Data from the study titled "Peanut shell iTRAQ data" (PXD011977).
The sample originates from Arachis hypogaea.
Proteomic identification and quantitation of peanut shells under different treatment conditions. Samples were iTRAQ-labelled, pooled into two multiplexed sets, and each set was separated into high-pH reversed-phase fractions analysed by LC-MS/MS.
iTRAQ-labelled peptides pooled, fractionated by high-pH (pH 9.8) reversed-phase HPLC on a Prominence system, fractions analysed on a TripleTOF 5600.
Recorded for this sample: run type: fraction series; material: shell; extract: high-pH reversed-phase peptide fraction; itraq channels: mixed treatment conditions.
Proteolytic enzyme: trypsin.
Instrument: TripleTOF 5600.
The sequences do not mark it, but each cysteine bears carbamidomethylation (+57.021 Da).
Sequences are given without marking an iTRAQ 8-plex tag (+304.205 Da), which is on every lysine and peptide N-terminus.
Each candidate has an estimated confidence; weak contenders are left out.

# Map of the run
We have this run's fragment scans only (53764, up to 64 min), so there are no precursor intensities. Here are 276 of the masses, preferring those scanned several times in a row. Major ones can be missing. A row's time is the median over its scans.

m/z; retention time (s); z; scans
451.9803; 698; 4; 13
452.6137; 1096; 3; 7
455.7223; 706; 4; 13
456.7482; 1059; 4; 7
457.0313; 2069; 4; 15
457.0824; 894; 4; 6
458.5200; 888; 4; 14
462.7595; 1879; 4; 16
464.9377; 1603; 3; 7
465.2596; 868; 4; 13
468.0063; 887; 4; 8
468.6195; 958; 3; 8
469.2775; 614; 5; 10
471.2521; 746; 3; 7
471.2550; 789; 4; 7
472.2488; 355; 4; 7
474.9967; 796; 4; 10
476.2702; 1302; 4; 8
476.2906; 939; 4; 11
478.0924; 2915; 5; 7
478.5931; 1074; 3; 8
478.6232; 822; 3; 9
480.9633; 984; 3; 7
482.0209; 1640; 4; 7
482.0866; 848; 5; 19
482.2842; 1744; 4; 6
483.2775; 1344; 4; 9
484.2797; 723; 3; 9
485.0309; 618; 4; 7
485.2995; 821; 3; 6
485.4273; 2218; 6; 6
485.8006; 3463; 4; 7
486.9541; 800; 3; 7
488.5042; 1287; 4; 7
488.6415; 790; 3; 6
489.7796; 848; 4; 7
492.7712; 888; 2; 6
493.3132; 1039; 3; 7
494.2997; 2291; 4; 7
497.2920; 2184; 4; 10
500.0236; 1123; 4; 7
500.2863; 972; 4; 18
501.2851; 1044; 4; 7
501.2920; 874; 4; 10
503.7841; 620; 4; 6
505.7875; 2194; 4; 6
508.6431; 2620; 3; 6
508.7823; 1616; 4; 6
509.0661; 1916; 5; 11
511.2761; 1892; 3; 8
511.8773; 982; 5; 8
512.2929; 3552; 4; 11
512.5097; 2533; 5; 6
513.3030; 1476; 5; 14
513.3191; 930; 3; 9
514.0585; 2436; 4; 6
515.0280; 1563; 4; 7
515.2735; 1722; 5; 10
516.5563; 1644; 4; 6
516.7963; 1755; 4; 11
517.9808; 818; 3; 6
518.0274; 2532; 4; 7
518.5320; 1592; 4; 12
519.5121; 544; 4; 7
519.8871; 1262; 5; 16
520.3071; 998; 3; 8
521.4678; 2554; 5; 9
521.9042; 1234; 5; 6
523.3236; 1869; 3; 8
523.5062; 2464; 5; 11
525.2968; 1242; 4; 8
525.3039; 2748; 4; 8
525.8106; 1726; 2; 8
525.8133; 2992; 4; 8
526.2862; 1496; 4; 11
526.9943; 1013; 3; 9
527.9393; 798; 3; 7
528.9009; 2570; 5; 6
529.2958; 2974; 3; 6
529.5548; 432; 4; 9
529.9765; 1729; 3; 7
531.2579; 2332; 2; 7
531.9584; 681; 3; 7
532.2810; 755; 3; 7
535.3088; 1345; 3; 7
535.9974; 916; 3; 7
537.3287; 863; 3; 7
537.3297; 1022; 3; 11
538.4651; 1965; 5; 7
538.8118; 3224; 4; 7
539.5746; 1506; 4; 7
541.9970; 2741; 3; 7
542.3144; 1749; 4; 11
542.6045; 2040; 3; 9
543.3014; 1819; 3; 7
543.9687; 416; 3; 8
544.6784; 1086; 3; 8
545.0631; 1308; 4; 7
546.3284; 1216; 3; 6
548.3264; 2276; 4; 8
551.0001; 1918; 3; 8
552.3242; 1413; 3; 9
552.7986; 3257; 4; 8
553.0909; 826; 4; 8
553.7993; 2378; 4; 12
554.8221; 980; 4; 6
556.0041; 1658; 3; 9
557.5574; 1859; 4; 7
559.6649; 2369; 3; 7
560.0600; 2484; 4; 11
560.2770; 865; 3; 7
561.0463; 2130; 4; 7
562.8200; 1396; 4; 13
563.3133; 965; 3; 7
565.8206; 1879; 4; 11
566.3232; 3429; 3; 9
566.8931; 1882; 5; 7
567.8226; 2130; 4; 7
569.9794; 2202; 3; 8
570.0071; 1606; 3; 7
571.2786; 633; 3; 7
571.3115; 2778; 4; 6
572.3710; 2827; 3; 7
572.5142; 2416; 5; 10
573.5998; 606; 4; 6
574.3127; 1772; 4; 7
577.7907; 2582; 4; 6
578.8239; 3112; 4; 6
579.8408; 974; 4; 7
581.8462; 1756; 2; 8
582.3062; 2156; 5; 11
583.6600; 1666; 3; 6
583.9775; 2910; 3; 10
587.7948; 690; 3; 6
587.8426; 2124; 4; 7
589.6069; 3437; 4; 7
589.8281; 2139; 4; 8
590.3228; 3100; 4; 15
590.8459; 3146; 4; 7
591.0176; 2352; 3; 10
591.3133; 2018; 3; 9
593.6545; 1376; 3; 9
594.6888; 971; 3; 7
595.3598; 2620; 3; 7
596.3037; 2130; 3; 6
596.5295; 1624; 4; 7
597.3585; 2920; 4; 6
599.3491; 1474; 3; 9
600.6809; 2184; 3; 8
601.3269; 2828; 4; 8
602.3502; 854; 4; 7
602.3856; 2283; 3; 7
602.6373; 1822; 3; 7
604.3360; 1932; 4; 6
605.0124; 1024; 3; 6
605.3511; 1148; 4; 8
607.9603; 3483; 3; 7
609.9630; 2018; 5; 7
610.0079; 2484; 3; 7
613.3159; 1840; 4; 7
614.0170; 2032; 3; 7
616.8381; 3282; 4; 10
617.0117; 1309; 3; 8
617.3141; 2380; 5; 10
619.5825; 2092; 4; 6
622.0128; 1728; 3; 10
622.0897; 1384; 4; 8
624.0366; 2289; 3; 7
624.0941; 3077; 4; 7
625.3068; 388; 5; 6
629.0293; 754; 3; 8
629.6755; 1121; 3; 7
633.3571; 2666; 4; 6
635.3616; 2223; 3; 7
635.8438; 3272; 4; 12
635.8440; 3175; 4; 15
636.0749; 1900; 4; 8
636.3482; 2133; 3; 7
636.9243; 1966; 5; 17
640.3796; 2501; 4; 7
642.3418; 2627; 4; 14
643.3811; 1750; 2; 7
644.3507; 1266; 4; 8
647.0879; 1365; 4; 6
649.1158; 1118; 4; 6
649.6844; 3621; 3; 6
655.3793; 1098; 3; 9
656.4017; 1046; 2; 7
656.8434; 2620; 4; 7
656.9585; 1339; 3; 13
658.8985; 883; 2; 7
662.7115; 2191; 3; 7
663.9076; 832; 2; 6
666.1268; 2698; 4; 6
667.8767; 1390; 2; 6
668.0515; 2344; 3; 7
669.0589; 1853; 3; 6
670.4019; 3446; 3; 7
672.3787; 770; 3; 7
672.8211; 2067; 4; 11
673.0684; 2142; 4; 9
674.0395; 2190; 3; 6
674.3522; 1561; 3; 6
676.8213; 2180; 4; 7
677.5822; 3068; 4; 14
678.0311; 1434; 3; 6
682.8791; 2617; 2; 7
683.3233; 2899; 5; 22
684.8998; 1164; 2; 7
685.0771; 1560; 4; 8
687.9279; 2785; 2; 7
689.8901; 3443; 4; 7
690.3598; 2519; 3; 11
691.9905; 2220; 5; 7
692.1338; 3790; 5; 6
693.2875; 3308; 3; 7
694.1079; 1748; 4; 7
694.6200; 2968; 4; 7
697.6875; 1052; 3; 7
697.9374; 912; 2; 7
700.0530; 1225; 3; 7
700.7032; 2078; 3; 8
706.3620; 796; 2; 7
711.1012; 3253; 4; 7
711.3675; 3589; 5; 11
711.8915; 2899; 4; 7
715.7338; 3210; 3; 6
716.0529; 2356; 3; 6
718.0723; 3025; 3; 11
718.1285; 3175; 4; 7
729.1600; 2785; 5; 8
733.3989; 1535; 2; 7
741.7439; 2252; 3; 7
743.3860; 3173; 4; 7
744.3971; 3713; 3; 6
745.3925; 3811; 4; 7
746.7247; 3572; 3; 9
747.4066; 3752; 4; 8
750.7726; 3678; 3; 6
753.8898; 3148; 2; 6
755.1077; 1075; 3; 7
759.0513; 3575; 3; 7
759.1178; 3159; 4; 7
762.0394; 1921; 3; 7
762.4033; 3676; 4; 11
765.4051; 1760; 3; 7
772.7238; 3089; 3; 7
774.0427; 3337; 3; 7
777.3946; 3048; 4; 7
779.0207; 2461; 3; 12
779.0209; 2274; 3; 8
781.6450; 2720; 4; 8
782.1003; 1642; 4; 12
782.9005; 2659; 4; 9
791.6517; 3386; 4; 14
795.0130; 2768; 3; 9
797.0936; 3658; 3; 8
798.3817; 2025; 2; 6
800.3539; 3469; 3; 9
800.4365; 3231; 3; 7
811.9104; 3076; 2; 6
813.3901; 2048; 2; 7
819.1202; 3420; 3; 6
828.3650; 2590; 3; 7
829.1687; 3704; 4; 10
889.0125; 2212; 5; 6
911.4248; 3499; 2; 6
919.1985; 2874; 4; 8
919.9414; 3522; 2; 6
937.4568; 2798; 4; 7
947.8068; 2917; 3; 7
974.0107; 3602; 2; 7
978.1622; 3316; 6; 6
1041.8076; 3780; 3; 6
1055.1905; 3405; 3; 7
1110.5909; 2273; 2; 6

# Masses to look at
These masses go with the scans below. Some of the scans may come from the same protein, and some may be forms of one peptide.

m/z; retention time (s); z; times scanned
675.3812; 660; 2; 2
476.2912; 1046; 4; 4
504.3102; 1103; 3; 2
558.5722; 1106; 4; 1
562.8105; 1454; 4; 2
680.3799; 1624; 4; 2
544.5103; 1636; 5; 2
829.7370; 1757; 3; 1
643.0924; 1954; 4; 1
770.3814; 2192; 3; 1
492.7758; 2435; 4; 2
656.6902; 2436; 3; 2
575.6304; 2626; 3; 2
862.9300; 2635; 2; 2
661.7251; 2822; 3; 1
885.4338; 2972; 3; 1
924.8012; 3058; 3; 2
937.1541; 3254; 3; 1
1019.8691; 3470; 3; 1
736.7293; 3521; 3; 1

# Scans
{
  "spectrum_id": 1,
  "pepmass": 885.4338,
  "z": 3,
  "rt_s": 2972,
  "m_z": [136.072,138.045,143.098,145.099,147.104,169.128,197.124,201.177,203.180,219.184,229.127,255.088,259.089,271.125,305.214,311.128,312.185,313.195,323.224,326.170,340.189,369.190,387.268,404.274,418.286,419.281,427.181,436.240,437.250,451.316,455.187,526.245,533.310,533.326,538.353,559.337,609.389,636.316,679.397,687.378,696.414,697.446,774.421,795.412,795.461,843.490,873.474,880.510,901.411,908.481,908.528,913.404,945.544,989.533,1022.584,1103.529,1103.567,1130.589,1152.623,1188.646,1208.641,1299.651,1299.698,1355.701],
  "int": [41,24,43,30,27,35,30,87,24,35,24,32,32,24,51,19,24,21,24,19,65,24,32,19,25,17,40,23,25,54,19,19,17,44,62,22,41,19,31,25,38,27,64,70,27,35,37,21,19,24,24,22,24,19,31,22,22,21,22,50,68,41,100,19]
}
Ranked matches:
- LDFDLNEGFPVDDVSQGDIVR (90%)
From: BAH domain-containing protein (Ahy_B05g075955, A0A444Z2D4)
Peak labels:
387.268,y3
687.378,y6
774.421,y7
873.474,y8
437.250,y8^2+
1103.529,y10
1299.651,y12
533.326,b2
795.412,b4
1355.701,b9
305.214,cleaved tag

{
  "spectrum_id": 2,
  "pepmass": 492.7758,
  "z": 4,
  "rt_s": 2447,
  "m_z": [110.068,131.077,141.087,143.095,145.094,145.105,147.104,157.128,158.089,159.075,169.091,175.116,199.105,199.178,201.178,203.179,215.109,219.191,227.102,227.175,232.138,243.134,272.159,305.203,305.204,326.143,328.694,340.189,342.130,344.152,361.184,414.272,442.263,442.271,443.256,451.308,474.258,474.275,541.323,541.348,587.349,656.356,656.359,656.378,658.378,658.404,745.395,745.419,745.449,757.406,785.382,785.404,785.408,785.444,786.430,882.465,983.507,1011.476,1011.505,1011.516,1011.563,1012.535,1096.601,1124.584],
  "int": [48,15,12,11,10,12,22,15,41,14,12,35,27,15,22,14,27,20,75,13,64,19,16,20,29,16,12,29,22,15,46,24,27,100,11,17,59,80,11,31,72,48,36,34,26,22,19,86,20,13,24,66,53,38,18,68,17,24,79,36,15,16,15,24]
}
Ranked matches:
- HVDEPELVSALLEGR (99%)
From: glyoxylate reductase (NADP(+)) (Ahy_B09g094879, A0A444XCB6)
Peak labels:
175.116,y1
232.138,y2
361.184,y3
474.275,y4
587.349,y5
658.378,y6
745.419,y7
442.271,b1
541.348,b2
656.359,b3
785.408,b4
882.465,b5
1011.505,b6
1124.584,b7
344.152,y3-NH3
414.272,a1
983.507,a6
159.075,int(SA)
199.105,int(EP-CO)
199.178,int(LL-CO)
227.102,int(EP)
227.175,int(LL)
243.134,int(EL)
272.159,int(SAL)
340.189,int(PEL)
342.130,int(DEP)

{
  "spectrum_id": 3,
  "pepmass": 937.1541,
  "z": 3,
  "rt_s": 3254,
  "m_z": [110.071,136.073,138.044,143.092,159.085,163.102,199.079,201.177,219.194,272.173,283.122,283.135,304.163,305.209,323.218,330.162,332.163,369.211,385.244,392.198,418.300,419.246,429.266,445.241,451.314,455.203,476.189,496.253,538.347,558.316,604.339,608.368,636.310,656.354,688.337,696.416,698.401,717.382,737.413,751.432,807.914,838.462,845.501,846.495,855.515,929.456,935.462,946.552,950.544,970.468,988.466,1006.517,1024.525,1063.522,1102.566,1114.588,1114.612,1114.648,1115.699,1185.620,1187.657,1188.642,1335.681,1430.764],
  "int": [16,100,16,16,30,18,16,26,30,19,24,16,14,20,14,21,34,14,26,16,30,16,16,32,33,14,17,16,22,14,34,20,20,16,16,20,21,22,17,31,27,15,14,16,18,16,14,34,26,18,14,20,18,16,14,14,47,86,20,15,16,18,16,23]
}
Ranked matches:
- DAFISLSASSLADLPAGSVVGTASLR (60%)
- HYDLICNRQEAHESTLSK (10%)
Another sequence also explains some of the peaks.
From: Porphobilinogen deaminase, chloroplastic (Ahy_A03g016181, A0A445E2G8), if the peptide is right
Peak labels (first sequence):
604.339,y6
1114.612,y12
751.432,b4
838.462,b5

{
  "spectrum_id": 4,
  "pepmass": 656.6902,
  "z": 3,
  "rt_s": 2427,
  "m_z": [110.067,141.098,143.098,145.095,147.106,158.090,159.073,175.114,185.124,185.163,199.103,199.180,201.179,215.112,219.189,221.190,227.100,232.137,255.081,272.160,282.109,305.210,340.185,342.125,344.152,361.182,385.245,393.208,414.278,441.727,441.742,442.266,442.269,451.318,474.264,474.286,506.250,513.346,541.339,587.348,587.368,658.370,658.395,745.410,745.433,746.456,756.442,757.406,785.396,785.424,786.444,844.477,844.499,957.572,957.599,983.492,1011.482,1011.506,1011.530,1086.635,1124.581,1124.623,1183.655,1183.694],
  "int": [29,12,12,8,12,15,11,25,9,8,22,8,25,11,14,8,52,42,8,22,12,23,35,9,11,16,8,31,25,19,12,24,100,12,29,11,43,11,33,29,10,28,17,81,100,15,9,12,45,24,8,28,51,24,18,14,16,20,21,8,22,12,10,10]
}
Same neutral mass as scan 2, in a different charge state and at about the same time. Recurring here: that scan's b4, b6, b7, y2, y3, y4, y5 and y7.
Ranked matches:
- HVDEPELVSALLEGR (99%)
From: glyoxylate reductase (NADP(+)) (Ahy_B09g094879, A0A444XCB6)
Peak labels:
232.137,y2
361.182,y3
474.264,y4
587.348,y5
658.395,y6
745.410,y7
844.499,y8
957.572,y9
1086.635,y10
1183.655,y11
442.269,b1
541.339,b2
785.396,b4
393.208,b4^2+
441.742,b5^2+
1011.506,b6
506.250,b6^2+
1124.581,b7
158.090,y1-NH3
215.112,y2-NH3
344.152,y3-NH3
414.278,a1
513.346,a2
757.406,a4
227.100,int(EP)
272.160,int(SAL)
340.185,int(PEL)
385.245,int(SALL)
305.210,cleaved tag

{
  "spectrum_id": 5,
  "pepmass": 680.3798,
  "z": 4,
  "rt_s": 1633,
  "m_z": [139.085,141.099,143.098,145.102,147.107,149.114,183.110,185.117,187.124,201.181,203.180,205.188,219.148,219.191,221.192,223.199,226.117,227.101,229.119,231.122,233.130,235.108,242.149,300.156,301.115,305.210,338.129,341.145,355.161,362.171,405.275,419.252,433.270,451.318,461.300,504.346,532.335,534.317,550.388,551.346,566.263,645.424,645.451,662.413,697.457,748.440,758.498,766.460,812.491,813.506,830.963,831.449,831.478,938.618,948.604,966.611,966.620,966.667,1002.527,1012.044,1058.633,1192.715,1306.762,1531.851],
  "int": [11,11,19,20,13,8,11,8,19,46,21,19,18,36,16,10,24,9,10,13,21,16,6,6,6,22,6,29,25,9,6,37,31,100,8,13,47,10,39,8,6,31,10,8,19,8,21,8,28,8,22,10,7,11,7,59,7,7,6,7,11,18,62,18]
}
Ranked matches:
- QTKPENPQEFVDFVK (99%)
From: glutathione transferase (Ahy_B06g082149, A0A444YMV2)
Peak labels:
451.318,y1
550.388,y2
697.457,y3
812.491,y4
1058.633,y6
433.270,b1
534.317,b2
966.620,b3
532.335,b4^2+
1192.715,b5
1306.762,b6
1531.851,b8
830.963,b9^2+
948.604,b3-H2O
1002.527,b12-H2O^2+
405.275,a1
938.618,a3
341.145,int(PEN)
355.161,int(PQE)
362.171,int(FVD)

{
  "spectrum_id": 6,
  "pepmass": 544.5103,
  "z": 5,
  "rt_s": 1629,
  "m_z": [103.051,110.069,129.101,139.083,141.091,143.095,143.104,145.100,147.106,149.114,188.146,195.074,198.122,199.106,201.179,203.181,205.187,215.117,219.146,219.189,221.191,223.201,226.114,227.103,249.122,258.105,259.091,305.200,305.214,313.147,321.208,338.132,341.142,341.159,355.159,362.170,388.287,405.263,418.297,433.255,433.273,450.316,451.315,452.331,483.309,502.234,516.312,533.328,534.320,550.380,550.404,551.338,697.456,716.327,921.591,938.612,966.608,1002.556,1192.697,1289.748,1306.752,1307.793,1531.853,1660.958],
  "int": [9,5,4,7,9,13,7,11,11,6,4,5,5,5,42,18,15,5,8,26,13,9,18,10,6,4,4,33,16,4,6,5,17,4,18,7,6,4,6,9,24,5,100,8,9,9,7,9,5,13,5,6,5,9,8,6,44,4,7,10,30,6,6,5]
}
The same neutral mass as scan 5, at another charge and at about the same time. Recurring here: that scan's b2, b3, b5, b6, b8, y1, y2 and y3.
Ranked matches:
- QTKPENPQEFVDFVK (99%)
From: glutathione transferase (Ahy_B06g082149, A0A444YMV2)
Peak labels:
451.315,y1
550.380,y2
697.456,y3
433.273,b1
534.320,b2
966.608,b3
1192.697,b5
1306.752,b6
1531.853,b8
516.312,b2-H2O
1289.748,b6-NH3
1002.556,b12-H2O^2+
938.612,a3
341.142,int(PEN)
355.159,int(PQE)
362.170,int(FVD)

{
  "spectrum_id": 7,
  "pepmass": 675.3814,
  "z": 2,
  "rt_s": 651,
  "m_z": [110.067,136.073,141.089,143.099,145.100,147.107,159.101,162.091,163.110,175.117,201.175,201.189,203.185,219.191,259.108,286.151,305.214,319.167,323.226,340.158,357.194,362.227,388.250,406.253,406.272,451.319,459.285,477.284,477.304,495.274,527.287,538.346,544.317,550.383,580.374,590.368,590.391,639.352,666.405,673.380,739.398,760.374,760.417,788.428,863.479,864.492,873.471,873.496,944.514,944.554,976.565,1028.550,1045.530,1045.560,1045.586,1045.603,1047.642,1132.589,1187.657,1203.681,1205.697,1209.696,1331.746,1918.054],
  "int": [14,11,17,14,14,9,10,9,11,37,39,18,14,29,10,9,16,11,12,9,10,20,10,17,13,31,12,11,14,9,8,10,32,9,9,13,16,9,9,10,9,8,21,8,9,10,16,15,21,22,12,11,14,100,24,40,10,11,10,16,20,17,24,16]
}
Ranked matches:
- TAISEGLAQR (99%)
From: a variant or close relative of Clp R domain-containing protein (Ahy_B10g104581, A0A444X5V2)
Peak labels:
175.117,y1
544.317,y5
873.471,y8
944.514,y9
406.253,b1
477.304,b2
590.391,b3
863.479,b6
976.565,b7
286.151,y2-NH3
357.194,y3-NH3
527.287,y5-NH3
459.285,b2-H2O
305.214,cleaved tag

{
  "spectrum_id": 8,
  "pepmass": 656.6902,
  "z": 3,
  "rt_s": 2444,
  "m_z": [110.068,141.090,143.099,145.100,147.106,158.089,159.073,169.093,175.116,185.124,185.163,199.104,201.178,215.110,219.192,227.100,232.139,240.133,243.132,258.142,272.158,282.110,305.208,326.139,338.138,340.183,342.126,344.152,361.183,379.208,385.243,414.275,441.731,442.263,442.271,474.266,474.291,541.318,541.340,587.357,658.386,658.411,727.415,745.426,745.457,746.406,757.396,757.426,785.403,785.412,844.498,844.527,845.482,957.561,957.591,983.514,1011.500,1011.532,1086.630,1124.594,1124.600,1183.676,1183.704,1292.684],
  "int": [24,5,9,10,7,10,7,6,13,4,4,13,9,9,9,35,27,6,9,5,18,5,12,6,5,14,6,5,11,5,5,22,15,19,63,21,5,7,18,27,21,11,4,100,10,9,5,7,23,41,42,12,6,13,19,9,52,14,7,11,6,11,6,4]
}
The same precursor as scan 4 and at about the same time. Recurring here: scan 4's y4, y5, y6, y7, y8, y9, y10 and y11.
Ranked matches:
- HVDEPELVSALLEGR (99%)
From: glyoxylate reductase (NADP(+)) (Ahy_B09g094879, A0A444XCB6)
Peak labels:
175.116,y1
232.139,y2
361.183,y3
474.266,y4
587.357,y5
658.386,y6
745.426,y7
844.498,y8
957.561,y9
1086.630,y10
1183.676,y11
442.271,b1
541.340,b2
785.412,b4
441.731,b5^2+
1011.500,b6
1124.594,b7
215.110,y2-NH3
344.152,y3-NH3
727.415,y7-H2O
1292.684,b9-H2O
414.275,a1
983.514,a6
240.133,int(VSA-H2O)
243.132,int(EL)
258.142,int(VSA)
272.158,int(SAL)
385.243,int(SALL)

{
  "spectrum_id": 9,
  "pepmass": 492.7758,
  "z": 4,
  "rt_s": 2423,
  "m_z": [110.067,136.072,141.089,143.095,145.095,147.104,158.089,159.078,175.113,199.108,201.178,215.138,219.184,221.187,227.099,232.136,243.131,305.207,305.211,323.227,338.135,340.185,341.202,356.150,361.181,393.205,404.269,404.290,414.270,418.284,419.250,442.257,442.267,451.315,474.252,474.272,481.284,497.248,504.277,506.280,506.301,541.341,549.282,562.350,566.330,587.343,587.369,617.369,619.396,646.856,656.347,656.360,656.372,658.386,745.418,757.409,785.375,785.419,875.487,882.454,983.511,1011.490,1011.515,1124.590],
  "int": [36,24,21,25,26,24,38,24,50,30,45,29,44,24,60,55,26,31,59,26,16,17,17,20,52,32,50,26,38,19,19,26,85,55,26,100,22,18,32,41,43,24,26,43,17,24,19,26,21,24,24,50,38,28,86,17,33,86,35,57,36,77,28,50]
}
The same precursor as scan 2 and at about the same time. Recurring here: scan 2's b5, b6, b7, y3, y4, y5, y6 and y7.
Ranked matches:
- HVDEPELVSALLEGR (99%)
From: glyoxylate reductase (NADP(+)) (Ahy_B09g094879, A0A444XCB6)
Peak labels:
361.181,y3
474.272,y4
587.343,y5
658.386,y6
745.418,y7
442.267,b1
541.341,b2
656.372,b3
785.419,b4
393.205,b4^2+
882.454,b5
1011.515,b6
1124.590,b7
497.248,b6-H2O^2+
646.856,b9-H2O^2+
414.270,a1
757.409,a4
983.511,a6
340.185,int(PEL)
305.211,cleaved tag

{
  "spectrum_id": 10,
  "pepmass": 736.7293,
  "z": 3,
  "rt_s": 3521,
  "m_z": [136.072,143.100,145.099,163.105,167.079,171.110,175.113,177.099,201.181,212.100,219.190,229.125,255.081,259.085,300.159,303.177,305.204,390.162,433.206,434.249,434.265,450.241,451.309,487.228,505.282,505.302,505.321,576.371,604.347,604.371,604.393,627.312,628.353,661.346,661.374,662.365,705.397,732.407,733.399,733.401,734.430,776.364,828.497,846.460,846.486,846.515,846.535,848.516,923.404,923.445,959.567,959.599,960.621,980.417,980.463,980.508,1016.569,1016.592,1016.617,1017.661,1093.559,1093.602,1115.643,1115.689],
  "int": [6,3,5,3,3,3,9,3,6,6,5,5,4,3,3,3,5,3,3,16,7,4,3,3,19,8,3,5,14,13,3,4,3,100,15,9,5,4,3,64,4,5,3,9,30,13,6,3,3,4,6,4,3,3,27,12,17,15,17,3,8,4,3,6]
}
Ranked matches:
- EAVELLGVLGFDPNFGAR (99%)
From: Clp R domain-containing protein (Ahy_B10g104581, A0A444X5V2)
Peak labels:
303.177,y3
450.241,y4
661.346,y6
776.364,y7
923.445,y8
980.463,y9
1093.559,y10
434.249,b1
505.302,b2
604.371,b3
733.401,b4
846.486,b5
959.567,b6
1016.592,b7
1115.643,b8
229.125,y2-NH3
576.371,a3
212.100,int(PN)
433.206,int(LGFD)
487.228,int(PNFGA)

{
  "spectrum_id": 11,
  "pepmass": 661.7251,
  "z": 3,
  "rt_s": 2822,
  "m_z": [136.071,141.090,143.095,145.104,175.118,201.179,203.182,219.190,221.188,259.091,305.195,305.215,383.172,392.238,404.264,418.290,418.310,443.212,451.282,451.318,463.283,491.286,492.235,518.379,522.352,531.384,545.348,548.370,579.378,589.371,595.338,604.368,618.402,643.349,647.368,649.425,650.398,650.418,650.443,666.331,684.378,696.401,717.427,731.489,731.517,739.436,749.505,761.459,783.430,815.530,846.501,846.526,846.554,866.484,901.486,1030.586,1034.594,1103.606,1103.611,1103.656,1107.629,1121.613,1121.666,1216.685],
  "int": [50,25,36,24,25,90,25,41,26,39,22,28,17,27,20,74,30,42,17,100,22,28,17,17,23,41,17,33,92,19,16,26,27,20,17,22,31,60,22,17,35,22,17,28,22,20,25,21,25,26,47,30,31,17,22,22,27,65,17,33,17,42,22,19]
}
Ranked matches:
- LISLDMGSLVAGAK (99%)
From: Clp R domain-containing protein (Ahy_B10g104581, A0A444X5V2)
Peak labels:
451.318,y1
522.352,y2
579.378,y3
650.418,y4
418.290,b1
531.384,b2
618.402,b3
731.489,b4
846.526,b5
1034.594,b7
1121.613,b8
1103.606,b8-H2O
1216.685,b9-H2O
305.215,cleaved tag

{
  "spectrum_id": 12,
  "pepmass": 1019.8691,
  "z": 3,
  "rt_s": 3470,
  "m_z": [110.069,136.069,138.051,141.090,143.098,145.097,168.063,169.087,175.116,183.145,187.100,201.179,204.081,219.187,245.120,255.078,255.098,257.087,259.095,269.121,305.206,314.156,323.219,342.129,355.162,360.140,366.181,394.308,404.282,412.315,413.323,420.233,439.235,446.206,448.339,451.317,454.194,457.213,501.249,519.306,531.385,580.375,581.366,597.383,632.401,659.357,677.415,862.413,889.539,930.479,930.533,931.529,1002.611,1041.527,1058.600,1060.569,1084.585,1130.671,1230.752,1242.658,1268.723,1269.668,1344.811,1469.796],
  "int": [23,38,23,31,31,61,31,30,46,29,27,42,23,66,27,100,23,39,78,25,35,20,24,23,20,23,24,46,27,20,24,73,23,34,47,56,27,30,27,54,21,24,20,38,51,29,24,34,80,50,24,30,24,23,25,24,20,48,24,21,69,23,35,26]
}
Ranked matches:
- DVILSGLQVDPFSNPLQASLQNLER (90%)
From: LON peptidase N-terminal domain and RING finger protein (Ahy_A08g041299, A0A445C298)
Peak labels:
175.116,y1
659.357,y5
1469.796,y13
420.233,b1
519.306,b2
632.401,b3
889.539,b6
1002.611,b7
1130.671,b8
1041.527,y9-NH3
446.206,int(PFSN)

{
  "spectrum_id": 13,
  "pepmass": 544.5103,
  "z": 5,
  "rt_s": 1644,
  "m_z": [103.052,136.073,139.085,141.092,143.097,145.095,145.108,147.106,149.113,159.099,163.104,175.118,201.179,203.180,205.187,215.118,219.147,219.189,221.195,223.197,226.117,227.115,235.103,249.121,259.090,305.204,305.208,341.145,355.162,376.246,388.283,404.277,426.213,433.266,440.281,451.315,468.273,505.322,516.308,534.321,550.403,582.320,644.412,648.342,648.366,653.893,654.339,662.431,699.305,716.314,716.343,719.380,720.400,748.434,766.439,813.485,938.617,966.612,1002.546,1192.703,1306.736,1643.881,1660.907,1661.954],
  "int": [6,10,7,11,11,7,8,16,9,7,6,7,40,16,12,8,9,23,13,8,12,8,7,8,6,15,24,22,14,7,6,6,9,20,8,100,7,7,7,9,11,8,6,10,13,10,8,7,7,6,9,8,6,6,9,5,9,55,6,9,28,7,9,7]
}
Same precursor as scan 6 and at about the same time. Shared peaks include scan 6's b1, b2, b3, b5, b6 and y1.
Ranked matches:
- QTKPENPQEFVDFVK (99%)
From: glutathione transferase (Ahy_B06g082149, A0A444YMV2)
Peak labels:
451.315,y1
433.266,b1
534.321,b2
966.612,b3
1192.703,b5
1306.736,b6
653.893,b6^2+
766.439,b8^2+
1660.907,b9
516.308,b2-H2O
1643.881,b9-NH3
1002.546,b12-H2O^2+
938.617,a3
341.145,int(PEN)
305.208,cleaved tag

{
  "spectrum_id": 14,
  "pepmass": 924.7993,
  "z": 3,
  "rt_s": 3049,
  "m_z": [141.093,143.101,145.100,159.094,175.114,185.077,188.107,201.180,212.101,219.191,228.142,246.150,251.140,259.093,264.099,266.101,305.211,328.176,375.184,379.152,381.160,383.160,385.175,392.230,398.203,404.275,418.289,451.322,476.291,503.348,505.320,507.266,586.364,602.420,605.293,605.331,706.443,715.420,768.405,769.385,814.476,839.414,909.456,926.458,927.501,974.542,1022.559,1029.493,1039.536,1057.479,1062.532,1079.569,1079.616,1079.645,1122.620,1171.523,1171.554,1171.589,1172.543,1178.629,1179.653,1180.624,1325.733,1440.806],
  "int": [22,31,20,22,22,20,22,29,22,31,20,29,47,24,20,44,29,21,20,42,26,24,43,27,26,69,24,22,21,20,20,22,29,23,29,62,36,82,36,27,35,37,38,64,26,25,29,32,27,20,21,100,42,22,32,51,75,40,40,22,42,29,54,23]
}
Ranked matches: no confident match

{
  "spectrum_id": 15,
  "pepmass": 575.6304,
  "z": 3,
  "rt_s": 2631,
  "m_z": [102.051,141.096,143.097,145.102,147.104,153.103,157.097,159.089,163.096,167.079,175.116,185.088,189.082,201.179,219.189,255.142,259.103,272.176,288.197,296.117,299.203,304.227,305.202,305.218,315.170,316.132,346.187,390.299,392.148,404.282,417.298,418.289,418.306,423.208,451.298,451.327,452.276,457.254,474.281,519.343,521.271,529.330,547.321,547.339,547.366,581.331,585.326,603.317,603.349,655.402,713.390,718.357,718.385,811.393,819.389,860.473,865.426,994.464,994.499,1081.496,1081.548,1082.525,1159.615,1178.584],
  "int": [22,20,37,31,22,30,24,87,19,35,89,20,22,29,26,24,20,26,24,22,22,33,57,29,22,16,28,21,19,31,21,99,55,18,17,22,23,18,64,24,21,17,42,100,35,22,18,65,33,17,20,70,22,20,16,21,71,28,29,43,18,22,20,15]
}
Ranked matches:
- LEPSEFDEWIR (99%)
From: EF-hand domain-containing protein (Ahy_A05g025851, A0A444Z8W2)
Peak labels:
175.116,y1
474.281,y3
603.317,y4
718.357,y5
865.426,y6
994.464,y7
1081.496,y8
418.289,b1
547.339,b2
860.473,b5
457.254,y3-NH3
529.330,b2-H2O
390.299,a1
519.343,a2
392.148,int(EFD)
159.089,imm. W

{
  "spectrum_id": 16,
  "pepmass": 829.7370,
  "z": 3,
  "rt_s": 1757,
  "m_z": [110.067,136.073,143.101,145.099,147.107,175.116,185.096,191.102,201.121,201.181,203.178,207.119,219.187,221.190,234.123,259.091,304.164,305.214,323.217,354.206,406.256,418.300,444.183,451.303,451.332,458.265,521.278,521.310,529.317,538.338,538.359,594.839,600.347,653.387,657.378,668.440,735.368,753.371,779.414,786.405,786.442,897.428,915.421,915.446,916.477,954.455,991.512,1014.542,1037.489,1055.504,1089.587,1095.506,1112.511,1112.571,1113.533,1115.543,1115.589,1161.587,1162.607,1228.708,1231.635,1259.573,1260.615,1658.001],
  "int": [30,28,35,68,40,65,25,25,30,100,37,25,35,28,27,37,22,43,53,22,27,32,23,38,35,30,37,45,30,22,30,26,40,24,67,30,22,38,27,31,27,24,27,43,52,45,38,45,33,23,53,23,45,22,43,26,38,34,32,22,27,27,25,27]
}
Ranked matches:
- TDMTSNTGFITVEEGAASPVR (99%)
From: (+)-neomenthol dehydrogenase (Ahy_A02g009446, A0A445EH43)
Peak labels:
175.116,y1
458.265,y4
529.317,y5
600.347,y6
657.378,y7
786.405,y8
915.446,y9
1014.542,y10
1115.589,y11
406.256,b1
521.278,b2
753.371,b4
954.455,b6
1055.504,b7
1112.511,b8
1259.573,b9
354.206,y3-NH3
897.428,y9-H2O
735.368,b4-H2O
1037.489,b7-H2O
1095.506,b8-NH3

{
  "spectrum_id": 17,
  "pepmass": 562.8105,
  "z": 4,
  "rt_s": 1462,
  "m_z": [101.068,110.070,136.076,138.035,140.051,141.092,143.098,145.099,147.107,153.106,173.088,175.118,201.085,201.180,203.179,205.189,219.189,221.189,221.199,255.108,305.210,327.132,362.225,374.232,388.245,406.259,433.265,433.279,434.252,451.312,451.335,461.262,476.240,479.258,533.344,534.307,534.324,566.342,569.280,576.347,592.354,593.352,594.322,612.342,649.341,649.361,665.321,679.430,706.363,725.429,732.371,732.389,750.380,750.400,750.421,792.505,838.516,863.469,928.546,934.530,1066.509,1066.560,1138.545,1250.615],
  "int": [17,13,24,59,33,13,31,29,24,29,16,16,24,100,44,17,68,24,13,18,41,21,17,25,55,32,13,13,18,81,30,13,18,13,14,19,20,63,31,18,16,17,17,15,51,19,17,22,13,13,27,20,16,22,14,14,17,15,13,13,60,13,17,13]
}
Ranked matches: unknown

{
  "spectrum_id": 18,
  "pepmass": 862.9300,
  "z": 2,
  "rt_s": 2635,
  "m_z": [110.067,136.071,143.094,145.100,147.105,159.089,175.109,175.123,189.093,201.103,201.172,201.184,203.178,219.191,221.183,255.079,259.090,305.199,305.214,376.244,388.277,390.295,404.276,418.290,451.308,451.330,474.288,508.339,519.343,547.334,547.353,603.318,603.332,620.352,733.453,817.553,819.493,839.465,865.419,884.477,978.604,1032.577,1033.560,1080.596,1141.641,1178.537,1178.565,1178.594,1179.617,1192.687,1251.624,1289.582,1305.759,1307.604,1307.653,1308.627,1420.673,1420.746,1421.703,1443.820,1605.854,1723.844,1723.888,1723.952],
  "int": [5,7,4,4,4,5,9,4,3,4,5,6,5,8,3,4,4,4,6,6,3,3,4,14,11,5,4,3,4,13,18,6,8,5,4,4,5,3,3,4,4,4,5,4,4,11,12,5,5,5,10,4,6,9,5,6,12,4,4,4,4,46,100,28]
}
The same neutral mass as scan 15, at another charge and at about the same time. Recurring here: scan 15's b1, b2, y3, y4 and y6.
Ranked matches:
- LEPSEFDEWIR (98%)
From: EF-hand domain-containing protein (Ahy_A05g025851, A0A444Z8W2)
Peak labels:
474.288,y3
603.332,y4
865.419,y6
1178.537,y9
1307.604,y10
418.290,b1
547.334,b2
1251.624,b8
1289.582,y10-H2O
390.295,a1
519.343,a2
305.214,cleaved tag

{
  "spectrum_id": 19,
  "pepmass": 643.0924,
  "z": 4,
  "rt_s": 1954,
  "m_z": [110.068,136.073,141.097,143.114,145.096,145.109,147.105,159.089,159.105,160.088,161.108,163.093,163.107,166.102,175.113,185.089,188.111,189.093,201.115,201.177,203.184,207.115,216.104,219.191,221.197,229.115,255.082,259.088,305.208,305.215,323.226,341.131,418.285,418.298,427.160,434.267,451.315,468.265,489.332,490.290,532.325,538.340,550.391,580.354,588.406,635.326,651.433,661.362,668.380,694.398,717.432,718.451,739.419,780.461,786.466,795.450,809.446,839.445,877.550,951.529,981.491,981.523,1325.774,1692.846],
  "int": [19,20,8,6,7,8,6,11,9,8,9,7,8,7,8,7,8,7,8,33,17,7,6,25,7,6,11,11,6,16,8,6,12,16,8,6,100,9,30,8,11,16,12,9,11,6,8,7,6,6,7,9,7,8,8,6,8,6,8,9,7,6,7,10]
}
Ranked matches:
- LAVESFLSDSHSDPETVK (99%)
From: Geranylgeranyl transferase type-2 subunit alpha (Ahy_B09g095724, A0A444XFV8)
Peak labels:
451.315,y1
550.391,y2
651.433,y3
418.298,b1
489.332,b2
588.406,b3
717.432,b4
951.529,b6
1692.846,b13
786.466,b5-H2O

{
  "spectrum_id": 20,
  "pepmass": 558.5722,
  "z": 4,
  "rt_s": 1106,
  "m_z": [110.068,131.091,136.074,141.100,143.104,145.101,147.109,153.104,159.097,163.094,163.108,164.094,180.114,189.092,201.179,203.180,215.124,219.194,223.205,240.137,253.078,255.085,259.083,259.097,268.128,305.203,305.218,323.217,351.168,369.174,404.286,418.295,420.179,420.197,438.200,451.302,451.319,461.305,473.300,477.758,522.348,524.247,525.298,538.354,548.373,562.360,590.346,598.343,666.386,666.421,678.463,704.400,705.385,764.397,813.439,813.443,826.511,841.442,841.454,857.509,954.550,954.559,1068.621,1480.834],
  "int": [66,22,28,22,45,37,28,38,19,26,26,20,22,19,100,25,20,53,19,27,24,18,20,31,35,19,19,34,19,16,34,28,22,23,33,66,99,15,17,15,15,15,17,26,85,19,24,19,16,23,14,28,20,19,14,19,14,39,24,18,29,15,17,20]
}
Ranked matches:
- VADNHIIQEQLSQK (75%)
From: Kinesin motor domain-containing protein (Ahy_B06g080121, A0A444YH50), if the peptide is right
Peak labels:
451.319,y1
666.421,y3
404.286,b1
590.346,b3
704.400,b4
841.442,b5
598.343,b8^2+
525.298,b7-H2O^2+
562.360,a3

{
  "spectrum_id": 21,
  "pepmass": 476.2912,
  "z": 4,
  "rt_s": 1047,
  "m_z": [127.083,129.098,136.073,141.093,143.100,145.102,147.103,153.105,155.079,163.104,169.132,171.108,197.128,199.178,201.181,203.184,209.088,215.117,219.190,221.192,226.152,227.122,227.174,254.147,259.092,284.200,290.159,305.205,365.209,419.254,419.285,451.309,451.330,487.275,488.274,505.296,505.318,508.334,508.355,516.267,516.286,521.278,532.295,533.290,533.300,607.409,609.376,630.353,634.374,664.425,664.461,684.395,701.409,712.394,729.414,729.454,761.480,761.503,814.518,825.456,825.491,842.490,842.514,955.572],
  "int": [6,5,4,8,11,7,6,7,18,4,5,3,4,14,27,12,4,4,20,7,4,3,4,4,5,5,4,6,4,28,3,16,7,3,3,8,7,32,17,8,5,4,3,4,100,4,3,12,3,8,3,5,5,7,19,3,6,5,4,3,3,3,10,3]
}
Ranked matches:
- NNPVLIGEPGVGK (60%)
- NNPVIIGEPGVGK (35%)
The I/L forms fit the peaks equally well.
From: Clp R domain-containing protein (Ahy_B10g104581, A0A444X5V2)
Peak labels (first sequence):
508.334,y2
607.409,y3
664.425,y4
761.480,y5
419.254,b1
533.300,b2
630.353,b3
729.414,b4
842.514,b5
955.572,b6
516.267,b2-NH3
712.394,b4-NH3
825.491,b5-NH3
505.296,a2
155.079,int(PG)
169.132,int(PV-CO)
197.128,int(PV)
199.178,int(LI-CO)
227.174,int(LI)
254.147,int(PGV)

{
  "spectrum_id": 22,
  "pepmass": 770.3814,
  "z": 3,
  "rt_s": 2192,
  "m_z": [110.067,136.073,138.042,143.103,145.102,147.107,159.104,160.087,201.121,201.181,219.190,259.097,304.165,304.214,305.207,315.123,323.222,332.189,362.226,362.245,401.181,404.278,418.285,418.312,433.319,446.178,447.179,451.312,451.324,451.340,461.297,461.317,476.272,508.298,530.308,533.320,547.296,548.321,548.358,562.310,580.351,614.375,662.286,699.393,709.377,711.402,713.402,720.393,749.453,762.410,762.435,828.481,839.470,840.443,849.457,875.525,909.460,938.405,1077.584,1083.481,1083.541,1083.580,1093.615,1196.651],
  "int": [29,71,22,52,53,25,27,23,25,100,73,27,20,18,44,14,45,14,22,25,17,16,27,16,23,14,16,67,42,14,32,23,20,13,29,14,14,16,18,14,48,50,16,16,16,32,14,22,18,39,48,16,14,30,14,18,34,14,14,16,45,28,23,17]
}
Ranked matches:
- GVSVDINSFDMEMEK (90%)
From: Probable alanine--tRNA ligase, chloroplastic (Ahy_A06g030688, A0A445CX28)
Peak labels:
451.324,y1
580.351,y2
711.402,y3
840.443,y4
461.297,b2
762.435,b5
875.525,b6

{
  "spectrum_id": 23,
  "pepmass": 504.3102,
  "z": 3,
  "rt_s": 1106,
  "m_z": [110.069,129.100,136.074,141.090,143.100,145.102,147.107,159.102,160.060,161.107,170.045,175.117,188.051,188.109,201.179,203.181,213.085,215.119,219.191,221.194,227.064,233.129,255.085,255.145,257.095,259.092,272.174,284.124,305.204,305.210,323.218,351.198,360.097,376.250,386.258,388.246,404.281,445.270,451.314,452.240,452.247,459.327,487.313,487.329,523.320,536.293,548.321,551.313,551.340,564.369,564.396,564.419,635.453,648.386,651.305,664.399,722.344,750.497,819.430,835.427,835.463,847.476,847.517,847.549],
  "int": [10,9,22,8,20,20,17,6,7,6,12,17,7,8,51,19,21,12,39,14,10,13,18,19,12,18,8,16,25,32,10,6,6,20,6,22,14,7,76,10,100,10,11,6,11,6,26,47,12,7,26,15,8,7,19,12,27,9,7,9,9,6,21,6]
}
Ranked matches:
- M[+15.9949]VIPDALK (99%)
From: 60S ribosomal protein (Ahy_A02g006405, A0A445E9P2)
Peak labels:
451.314,y1
564.396,y2
847.517,y5
452.247,b1
551.313,b2
664.399,b3
487.313,b2-CH4SO
523.320,a2
284.124,int(PDA)
305.210,cleaved tag

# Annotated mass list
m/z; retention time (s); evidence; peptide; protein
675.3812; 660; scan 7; TAISEGLAQR; a variant or close relative of Clp R domain-containing protein (A0A444X5V2)
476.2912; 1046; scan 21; NNPVLIGEPGVGK (I or L uncertain); Clp R domain-containing protein (A0A444X5V2)
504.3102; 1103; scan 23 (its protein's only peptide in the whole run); M[+15.9949]VIPDALK; 60S ribosomal protein (A0A445E9P2) (rests on one peptide)
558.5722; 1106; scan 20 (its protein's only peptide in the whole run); VADNHIIQEQLSQK (uncertain); Kinesin motor domain-containing protein (A0A444YH50), if the peptide is right (rests on one peptide)
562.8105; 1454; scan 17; unknown; -
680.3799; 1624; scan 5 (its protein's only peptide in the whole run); QTKPENPQEFVDFVK; glutathione transferase (A0A444YMV2) (rests on one peptide)
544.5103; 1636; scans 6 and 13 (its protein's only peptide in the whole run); QTKPENPQEFVDFVK; glutathione transferase (A0A444YMV2) (rests on one peptide)
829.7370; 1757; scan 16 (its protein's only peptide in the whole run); TDMTSNTGFITVEEGAASPVR; (+)-neomenthol dehydrogenase (A0A445EH43) (rests on one peptide)
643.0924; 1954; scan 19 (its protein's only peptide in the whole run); LAVESFLSDSHSDPETVK; Geranylgeranyl transferase type-2 subunit alpha (A0A444XFV8) (rests on one peptide)
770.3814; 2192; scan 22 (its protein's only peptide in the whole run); GVSVDINSFDMEMEK; Probable alanine--tRNA ligase, chloroplastic (A0A445CX28) (rests on one peptide)
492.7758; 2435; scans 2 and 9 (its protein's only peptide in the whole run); HVDEPELVSALLEGR; glyoxylate reductase (NADP(+)) (A0A444XCB6) (rests on one peptide)
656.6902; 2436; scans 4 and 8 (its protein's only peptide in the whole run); HVDEPELVSALLEGR; glyoxylate reductase (NADP(+)) (A0A444XCB6) (rests on one peptide)
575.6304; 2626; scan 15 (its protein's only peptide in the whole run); LEPSEFDEWIR; EF-hand domain-containing protein (A0A444Z8W2) (rests on one peptide)
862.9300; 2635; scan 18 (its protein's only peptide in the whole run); LEPSEFDEWIR; EF-hand domain-containing protein (A0A444Z8W2) (rests on one peptide)
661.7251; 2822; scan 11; LISLDMGSLVAGAK; Clp R domain-containing protein (A0A444X5V2)
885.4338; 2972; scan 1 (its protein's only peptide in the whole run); LDFDLNEGFPVDDVSQGDIVR; BAH domain-containing protein (A0A444Z2D4) (rests on one peptide)
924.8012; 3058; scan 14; unknown; -
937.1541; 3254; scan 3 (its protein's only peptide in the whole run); DAFISLSASSLADLPAGSVVGTASLR (uncertain); Porphobilinogen deaminase, chloroplastic (A0A445E2G8), if the peptide is right (rests on one peptide)
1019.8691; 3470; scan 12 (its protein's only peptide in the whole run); DVILSGLQVDPFSNPLQASLQNLER; LON peptidase N-terminal domain and RING finger protein (A0A445C298) (rests on one peptide)
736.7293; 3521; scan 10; EAVELLGVLGFDPNFGAR; Clp R domain-containing protein (A0A444X5V2)

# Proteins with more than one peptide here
- Scans 7, 10, 11 and 21: 4 peptides of Clp R domain-containing protein (Ahy_B10g104581, A0A444X5V2) or of its close relatives.